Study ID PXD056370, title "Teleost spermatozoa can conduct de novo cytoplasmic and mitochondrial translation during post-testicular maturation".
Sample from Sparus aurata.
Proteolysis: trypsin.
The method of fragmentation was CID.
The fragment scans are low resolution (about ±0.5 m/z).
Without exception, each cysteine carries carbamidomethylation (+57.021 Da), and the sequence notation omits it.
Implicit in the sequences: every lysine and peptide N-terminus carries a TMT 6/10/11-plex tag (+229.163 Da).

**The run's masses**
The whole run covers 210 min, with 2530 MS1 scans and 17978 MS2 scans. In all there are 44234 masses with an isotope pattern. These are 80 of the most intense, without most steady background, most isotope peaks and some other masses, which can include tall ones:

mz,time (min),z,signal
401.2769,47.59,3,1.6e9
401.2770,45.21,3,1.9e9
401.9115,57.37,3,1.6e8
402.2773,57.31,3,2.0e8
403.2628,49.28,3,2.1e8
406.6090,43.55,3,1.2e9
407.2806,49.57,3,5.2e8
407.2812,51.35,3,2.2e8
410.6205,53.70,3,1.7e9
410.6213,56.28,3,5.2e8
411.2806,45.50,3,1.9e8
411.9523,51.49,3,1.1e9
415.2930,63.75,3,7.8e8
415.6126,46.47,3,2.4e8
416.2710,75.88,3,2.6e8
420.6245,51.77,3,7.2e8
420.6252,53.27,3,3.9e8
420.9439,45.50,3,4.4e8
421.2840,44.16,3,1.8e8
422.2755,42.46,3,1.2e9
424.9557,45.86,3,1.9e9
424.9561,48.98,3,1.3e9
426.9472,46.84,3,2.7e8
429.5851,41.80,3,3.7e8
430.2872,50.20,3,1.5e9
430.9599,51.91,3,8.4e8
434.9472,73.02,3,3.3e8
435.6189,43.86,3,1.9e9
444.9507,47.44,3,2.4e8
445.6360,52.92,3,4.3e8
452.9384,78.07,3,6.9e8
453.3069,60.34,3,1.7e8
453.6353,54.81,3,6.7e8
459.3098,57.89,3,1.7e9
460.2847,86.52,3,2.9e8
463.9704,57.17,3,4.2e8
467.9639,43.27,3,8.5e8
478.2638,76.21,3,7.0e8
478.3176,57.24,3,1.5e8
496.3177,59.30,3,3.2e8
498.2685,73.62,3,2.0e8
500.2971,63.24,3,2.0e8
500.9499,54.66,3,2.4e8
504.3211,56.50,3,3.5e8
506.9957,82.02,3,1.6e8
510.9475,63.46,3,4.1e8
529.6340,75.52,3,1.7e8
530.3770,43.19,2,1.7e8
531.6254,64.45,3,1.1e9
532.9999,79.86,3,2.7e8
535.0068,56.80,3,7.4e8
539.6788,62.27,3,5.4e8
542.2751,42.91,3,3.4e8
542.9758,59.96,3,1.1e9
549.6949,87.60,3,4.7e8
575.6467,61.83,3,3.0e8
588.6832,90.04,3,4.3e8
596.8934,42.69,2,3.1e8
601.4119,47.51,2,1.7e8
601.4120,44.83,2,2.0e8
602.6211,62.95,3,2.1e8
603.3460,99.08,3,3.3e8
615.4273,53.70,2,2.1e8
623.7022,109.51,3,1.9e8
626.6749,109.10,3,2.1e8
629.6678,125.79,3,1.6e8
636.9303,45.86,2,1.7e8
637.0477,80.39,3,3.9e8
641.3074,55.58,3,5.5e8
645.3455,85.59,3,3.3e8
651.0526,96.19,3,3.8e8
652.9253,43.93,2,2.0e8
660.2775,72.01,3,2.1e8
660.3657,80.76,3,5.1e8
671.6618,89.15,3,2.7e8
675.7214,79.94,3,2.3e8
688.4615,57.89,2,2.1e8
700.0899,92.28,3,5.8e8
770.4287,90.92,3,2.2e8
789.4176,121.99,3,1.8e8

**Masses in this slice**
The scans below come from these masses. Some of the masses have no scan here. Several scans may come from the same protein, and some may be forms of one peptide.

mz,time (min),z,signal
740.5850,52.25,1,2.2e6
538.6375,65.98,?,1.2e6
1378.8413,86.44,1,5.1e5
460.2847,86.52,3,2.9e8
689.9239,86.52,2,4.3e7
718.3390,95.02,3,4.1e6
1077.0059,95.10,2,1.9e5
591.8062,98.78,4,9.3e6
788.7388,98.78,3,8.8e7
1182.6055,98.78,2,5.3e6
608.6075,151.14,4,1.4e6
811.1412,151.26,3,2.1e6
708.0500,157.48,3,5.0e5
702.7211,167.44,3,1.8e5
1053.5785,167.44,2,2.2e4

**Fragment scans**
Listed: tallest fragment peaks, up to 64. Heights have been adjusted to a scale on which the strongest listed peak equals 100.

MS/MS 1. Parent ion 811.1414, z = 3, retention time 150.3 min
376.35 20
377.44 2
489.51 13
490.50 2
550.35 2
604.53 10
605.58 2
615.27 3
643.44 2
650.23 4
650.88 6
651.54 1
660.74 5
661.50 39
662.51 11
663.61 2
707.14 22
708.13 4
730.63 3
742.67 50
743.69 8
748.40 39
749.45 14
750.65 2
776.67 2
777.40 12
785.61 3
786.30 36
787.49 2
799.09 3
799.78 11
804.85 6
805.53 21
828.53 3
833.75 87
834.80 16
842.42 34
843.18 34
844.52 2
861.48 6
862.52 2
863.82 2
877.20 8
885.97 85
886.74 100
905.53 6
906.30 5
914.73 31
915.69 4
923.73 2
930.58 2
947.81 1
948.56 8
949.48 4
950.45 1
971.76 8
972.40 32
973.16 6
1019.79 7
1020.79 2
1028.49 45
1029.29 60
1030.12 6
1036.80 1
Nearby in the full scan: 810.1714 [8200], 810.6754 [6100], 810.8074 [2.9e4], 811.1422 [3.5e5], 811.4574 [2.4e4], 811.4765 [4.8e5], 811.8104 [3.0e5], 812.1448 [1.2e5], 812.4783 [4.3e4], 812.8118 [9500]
Fragment assignments: 376.35 y1 +K; 489.51 y2 +L; 604.53 y3 +D; 661.50 y4 +G; 748.40 y5 +S; 861.48 y6 +L; 948.56 y7 +S; 707.14 b11++; 742.67 b12++ +A; 786.30 b13++ +S; 842.42 b14++ +L; 885.97 b15++ +S; 914.73 b16++ +G; 972.40 b17++ +D; 1028.49 b18++ +L; 643.44 y4-H2O; 833.75 b14-H2O++; 777.40 b13-H2O++ or b13-NH3++; 805.53 precursor-H2O+++; 377.44 y1 iso1; 490.50 y2 iso1; 605.58 y3 iso1; 662.51 y4 iso1; 749.45 y5 iso1; 862.52 y6 iso1; 949.48 y7 iso1
Plausible peptides:
- RAVETLSIEALASLSGDLK, 0.99
From: creatine kinase (CKB, A0A671XBF3)

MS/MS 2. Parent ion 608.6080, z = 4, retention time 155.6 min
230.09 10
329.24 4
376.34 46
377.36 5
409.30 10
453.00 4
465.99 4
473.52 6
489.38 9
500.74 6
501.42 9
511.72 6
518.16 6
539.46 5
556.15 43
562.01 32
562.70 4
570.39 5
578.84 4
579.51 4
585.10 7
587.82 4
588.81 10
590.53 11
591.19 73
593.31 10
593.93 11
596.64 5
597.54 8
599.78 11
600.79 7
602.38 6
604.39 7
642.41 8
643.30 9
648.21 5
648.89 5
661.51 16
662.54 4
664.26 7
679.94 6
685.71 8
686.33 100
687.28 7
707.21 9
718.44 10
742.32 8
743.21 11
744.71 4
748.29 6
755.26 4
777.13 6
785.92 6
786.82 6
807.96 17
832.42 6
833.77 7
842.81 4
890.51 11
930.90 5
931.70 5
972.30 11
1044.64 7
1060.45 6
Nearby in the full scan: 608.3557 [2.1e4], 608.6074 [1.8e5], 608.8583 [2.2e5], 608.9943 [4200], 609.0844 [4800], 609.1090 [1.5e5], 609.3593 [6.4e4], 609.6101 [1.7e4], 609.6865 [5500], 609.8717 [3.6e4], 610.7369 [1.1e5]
The same neutral mass as scan 1, at another charge, but 5 min later. The peaks in common include that scan's b11++, b17++, y1, y2 and y4.
Fragment assignments: 376.34 y1 +K; 489.38 y2 +L; 661.51 y4 +GD; 602.38 y10++; 556.15 b3 +RAV; 685.71 b4 +E; 707.21 b11++; 972.30 b17++; 643.30 y4-H2O; 593.31 y10-H2O++; 539.46 b3-NH3; 377.36 y1 iso1; 662.54 y4 iso1
Plausible peptides:
- RAVETLSIEALASLSGDLK, 0.99
From: creatine kinase (CKB, A0A671XBF3)

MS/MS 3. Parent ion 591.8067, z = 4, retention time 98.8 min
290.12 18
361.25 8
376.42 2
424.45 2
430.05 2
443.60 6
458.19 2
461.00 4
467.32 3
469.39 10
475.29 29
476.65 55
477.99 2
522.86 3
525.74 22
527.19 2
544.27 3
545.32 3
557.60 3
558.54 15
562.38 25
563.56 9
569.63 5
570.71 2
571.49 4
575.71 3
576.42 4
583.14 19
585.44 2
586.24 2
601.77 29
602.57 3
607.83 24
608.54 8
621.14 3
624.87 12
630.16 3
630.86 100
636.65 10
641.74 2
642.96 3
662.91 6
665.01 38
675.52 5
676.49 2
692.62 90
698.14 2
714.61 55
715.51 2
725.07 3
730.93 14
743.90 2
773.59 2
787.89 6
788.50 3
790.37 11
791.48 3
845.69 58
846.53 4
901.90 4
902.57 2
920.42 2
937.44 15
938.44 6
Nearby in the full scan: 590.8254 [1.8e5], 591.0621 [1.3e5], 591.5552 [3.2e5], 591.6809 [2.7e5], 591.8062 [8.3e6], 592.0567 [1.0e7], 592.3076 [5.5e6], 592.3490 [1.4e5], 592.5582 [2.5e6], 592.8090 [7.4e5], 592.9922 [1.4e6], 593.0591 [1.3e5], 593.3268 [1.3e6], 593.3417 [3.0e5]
Fragment assignments: 290.12 y2 +DR; 361.25 y3 +A; 475.29 y4 +N; 562.38 y5 +S; 675.52 y6 +I; 790.37 y7 +D; 937.44 y8 +F; 469.39 y8++; 558.54 b10++; 607.83 b11++ +V; 636.65 b12++ +G; 665.01 b13++ +G; 714.61 b14++ +V; 845.69 b16++ +FD; 563.56 y5 iso1; 676.49 y6 iso1; 791.48 y7 iso1; 938.44 y8 iso1
Plausible peptides:
- RGTGGVDTAAVGGVFDISNADR, 0.99
From: creatine kinase (CKB, A0A671XBF3)

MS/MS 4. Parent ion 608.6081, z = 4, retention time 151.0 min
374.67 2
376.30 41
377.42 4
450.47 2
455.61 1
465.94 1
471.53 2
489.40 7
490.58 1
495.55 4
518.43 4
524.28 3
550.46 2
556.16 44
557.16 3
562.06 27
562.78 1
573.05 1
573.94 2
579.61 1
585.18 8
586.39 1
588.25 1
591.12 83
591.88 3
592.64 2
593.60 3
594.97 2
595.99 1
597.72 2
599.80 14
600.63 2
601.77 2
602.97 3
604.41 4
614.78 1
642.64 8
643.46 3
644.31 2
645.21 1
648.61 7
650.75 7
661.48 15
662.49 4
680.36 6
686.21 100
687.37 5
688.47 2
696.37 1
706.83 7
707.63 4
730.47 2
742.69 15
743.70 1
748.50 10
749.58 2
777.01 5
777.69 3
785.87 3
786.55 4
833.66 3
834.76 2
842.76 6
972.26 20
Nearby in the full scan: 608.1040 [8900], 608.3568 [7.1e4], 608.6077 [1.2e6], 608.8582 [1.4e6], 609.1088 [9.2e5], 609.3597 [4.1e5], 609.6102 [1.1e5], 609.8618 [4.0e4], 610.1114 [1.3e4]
Same precursor as scan 2, but 5 min earlier. Shared peaks include scan 2's b17++, y1, y2 and y4.
Fragment assignments: 376.30 y1 +K; 489.40 y2 +L; 604.41 y3 +D; 661.48 y4 +G; 748.50 y5 +S; 786.55 b5; 742.69 b12++; 842.76 b14++ +SL; 972.26 b17++ +SGD; 377.42 y1 iso1; 490.58 y2 iso1; 662.49 y4 iso1; 749.58 y5 iso1
Plausible peptides:
- RAVETLSIEALASLSGDLK, 0.99
From: creatine kinase (CKB, A0A671XBF3)

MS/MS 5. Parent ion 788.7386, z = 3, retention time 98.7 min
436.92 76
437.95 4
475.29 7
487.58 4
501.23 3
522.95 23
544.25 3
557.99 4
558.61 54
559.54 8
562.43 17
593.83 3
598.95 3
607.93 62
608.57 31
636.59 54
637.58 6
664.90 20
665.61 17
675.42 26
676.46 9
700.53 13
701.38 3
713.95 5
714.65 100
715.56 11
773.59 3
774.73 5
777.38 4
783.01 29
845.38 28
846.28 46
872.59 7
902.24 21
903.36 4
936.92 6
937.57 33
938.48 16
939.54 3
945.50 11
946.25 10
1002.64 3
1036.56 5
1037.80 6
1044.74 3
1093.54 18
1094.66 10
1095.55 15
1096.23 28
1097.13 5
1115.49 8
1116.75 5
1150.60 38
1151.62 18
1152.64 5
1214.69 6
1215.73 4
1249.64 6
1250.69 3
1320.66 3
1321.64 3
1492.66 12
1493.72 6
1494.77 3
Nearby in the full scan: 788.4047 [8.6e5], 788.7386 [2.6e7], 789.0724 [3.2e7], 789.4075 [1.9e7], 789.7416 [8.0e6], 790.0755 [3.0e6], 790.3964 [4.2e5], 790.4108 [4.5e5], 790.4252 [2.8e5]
Same neutral mass as scan 3, at another charge and at about the same time. Shared peaks include that scan's b11++, b12++, b13++, b14++, y4, y5, y6 and y8.
Fragment assignments: 475.29 y4; 562.43 y5 +S; 675.42 y6 +I; 937.57 y8 +FD; 1036.56 y9 +V; 1093.54 y10 +G; 1150.60 y11 +G; 1249.64 y12 +V; 1320.66 y13 +A; 1492.66 y15 +TA; 872.59 b7; 436.92 b7++; 1044.74 b9 +TA; 522.95 b9++; 1115.49 b10 +A; 558.61 b10++; 1214.69 b11 +V; 607.93 b11++; 636.59 b12++ +G; 664.90 b13++ +G; 714.65 b14++ +V; 1002.64 b19++; 1095.55 b21++ +AD; 598.95 b11-H2O++; 902.24 b17++ or y19-H2O++; 945.50 b18++ or a8; 783.01 precursor-H2O+++; 676.46 y6 iso1; 938.48 y8 iso1; 1094.66 y10 iso1; 1151.62 y11 iso1; 1215.73 b11 iso1; 1250.69 y12 iso1; 1321.64 y13 iso1; 1493.72 y15 iso1
Plausible peptides:
- RGTGGVDTAAVGGVFDISNADR, 0.99
From: creatine kinase (CKB, A0A671XBF3)

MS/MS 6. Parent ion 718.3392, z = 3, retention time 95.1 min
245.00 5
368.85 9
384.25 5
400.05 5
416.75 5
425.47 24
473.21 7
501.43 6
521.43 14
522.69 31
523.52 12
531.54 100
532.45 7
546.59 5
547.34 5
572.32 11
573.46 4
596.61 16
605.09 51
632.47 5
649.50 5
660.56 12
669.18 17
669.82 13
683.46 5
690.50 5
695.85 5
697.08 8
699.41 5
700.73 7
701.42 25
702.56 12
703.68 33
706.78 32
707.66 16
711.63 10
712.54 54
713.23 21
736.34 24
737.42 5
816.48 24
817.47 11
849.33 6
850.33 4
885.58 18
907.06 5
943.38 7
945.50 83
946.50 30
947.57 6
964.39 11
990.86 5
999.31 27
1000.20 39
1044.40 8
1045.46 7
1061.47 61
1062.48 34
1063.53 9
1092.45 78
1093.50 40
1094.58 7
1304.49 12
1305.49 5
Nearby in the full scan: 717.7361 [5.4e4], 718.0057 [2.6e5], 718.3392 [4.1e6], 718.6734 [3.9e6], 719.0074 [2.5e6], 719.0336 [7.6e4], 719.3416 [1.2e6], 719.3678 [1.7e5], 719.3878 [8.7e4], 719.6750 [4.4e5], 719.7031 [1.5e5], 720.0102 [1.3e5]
Fragment assignments: 384.25 y3 +NNH; 521.43 y4 +H; 736.34 y6 +SQ; 368.85 y6++; 849.33 y7 +L; 425.47 y7++; 964.39 y8 +D; 1061.47 y9 +P; 531.54 y9++; 605.09 y10++ +F; 669.18 y11++ +E; 501.43 b3 +GLT; 572.32 b4 +A; 701.42 b5 +E; 816.48 b6 +D; 945.50 b7 +E; 1092.45 b8 +F; 1304.49 b10 +PD; 885.58 b14++; 999.31 b16++ +NN; 660.56 y11-H2O++; 683.46 b5-H2O; 712.54 precursor-H2O+++; 573.46 b4 iso1; 702.56 b5 iso1; 737.42 y6 iso1; 817.47 b6 iso1; 946.50 b7 iso1; 1062.48 y9 iso1; 1093.50 b8 iso1; 1305.49 b10 iso1
Plausible peptides:
- GLTAEDEFPDLSQHNNH, 0.99
From: creatine kinase (CKB, A0A671XBF3)

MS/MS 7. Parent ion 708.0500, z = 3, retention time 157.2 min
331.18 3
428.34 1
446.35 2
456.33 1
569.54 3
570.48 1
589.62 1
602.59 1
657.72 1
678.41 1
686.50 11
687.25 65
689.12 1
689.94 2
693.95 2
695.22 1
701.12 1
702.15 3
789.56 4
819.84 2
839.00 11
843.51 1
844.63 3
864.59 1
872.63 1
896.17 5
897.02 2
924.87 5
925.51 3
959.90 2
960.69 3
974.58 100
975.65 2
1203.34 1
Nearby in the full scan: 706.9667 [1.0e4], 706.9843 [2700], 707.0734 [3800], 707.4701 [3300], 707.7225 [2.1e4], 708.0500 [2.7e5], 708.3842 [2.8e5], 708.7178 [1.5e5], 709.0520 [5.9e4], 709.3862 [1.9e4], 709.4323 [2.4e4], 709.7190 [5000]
Fragment assignments: 331.18 y3 +GVR; 446.35 y4 +D; 789.56 b12++; 839.00 b13++ +V; 924.87 b15++ +DG; 974.58 b16++ +V; 844.63 b6-H2O; 702.15 precursor-H2O+++
Plausible peptides:
- LGFSEVELVQM(ox)VVDGVR, 0.60
From: creatine kinase (CKB, A0A671XBF3), if the peptide is right

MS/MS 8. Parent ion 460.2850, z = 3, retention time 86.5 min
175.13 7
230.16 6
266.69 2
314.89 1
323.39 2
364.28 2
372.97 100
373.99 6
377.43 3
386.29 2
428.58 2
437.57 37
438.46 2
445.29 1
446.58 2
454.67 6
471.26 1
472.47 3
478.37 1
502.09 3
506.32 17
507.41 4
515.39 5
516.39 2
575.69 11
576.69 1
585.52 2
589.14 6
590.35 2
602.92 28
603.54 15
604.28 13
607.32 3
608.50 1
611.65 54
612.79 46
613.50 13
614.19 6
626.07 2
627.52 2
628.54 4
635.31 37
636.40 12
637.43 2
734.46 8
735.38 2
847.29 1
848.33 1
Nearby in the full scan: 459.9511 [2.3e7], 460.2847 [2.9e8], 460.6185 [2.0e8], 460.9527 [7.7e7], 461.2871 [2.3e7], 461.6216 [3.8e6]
Fragment assignments: 175.13 y1 +R; 323.39 y3++ +LK; 372.97 y4++ +V; 437.57 y5++ +E; 502.09 y6++ +E; 506.32 b2 +FE; 635.31 b3 +E; 734.46 b4 +V; 602.92 b6++ +LK; 515.39 y2-NH3; 627.52 y3-H2O; 628.54 y3-NH3; 607.32 a3; 507.41 b2 iso1; 516.39 y2-NH3 iso1; 636.40 b3 iso1; 735.38 b4 iso1
Plausible peptides:
- FEEVLKR, 0.99
From: creatine kinase (CKB, A0A671XBF3)

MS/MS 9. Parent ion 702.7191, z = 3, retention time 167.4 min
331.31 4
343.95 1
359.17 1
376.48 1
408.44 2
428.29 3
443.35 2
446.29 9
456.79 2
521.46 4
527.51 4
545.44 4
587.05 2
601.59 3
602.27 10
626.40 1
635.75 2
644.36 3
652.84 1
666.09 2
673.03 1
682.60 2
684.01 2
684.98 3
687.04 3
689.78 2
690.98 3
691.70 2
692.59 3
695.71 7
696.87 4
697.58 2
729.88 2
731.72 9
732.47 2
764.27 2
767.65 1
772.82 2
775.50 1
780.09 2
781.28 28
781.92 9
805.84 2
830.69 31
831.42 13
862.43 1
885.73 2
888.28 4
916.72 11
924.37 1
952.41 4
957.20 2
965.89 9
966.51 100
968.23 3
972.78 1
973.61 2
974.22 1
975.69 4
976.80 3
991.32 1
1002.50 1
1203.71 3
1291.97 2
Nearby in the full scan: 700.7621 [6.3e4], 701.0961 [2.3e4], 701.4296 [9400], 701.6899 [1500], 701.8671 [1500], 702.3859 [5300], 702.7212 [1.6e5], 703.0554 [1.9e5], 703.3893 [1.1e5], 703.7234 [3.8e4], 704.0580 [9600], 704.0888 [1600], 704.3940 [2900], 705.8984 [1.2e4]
Fragment assignments: 331.31 y3 +GVR; 446.29 y4 +D; 545.44 y5 +V; 644.36 y6 +V; 1203.71 b9; 602.27 b9++; 731.72 b11++ +QM; 781.28 b12++ +V; 830.69 b13++ +V; 916.72 b15++ +DG; 966.51 b16++ +V; 428.29 y4-H2O
Plausible peptides:
- LGFSEVELVQMVVDGVR, 0.90
From: creatine kinase (CKB, A0A671XBF3)

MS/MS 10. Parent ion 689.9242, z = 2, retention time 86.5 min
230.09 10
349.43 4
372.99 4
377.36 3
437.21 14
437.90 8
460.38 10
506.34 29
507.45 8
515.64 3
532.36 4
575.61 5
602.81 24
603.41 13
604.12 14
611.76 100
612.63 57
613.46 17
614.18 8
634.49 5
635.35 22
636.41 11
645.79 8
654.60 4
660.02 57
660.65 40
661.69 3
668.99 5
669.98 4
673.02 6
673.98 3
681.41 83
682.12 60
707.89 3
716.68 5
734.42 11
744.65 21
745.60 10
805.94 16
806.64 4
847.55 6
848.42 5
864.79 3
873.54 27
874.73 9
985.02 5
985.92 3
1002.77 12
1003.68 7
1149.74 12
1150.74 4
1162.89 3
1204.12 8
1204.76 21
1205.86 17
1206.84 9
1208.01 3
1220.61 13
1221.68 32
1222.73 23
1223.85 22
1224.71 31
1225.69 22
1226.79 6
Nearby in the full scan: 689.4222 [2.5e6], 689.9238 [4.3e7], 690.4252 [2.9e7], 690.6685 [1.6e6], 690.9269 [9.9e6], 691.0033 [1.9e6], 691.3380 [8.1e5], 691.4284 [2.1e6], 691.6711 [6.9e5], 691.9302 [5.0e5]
The same neutral mass as scan 8, in a different charge state and at about the same time. The peaks in common include scan 8's b2, b3, b4 and y4++.
Fragment assignments: 532.36 y2 +KR; 744.65 y4 +VL; 372.99 y4++; 873.54 y5 +E; 1002.77 y6 +E; 377.36 b1 +F; 506.34 b2 +E; 635.35 b3 +E; 734.42 b4 +V; 847.55 b5 +L; 1204.76 b6 +K; 681.41 precursor-H2O++; 507.45 b2 iso1; 636.41 b3 iso1; 745.60 y4 iso1; 874.73 y5 iso1; 1003.68 y6 iso1; 1205.86 b6 iso1
Plausible peptides:
- FEEVLKR, 0.95
From: creatine kinase (CKB, A0A671XBF3)

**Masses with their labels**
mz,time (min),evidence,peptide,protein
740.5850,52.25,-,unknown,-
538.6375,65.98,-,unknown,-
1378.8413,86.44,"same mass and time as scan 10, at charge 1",FEEVLKR,CKB
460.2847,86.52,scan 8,FEEVLKR,CKB
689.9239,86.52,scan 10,FEEVLKR,CKB
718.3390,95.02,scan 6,GLTAEDEFPDLSQHNNH,CKB
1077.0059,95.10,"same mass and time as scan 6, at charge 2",GLTAEDEFPDLSQHNNH,CKB
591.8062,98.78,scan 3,RGTGGVDTAAVGGVFDISNADR,CKB
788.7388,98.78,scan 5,RGTGGVDTAAVGGVFDISNADR,CKB
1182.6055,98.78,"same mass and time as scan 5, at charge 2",RGTGGVDTAAVGGVFDISNADR,CKB
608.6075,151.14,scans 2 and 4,RAVETLSIEALASLSGDLK,CKB
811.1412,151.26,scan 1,RAVETLSIEALASLSGDLK,CKB
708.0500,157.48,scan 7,LGFSEVELVQM(ox)VVDGVR (uncertain),"CKB, if the peptide is right"
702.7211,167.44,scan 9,LGFSEVELVQMVVDGVR,CKB
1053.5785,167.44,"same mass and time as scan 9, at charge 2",LGFSEVELVQMVVDGVR,CKB

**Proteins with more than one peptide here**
- Scans 1, 2, 3, 4, 5, 6, 8, 9 and 10: 5 peptides of creatine kinase (CKB, A0A671XBF3). These scans cover residues 19-35, 158-176, 314-320 and 326-364 of its 387 residues. Scan 7 may belong here too.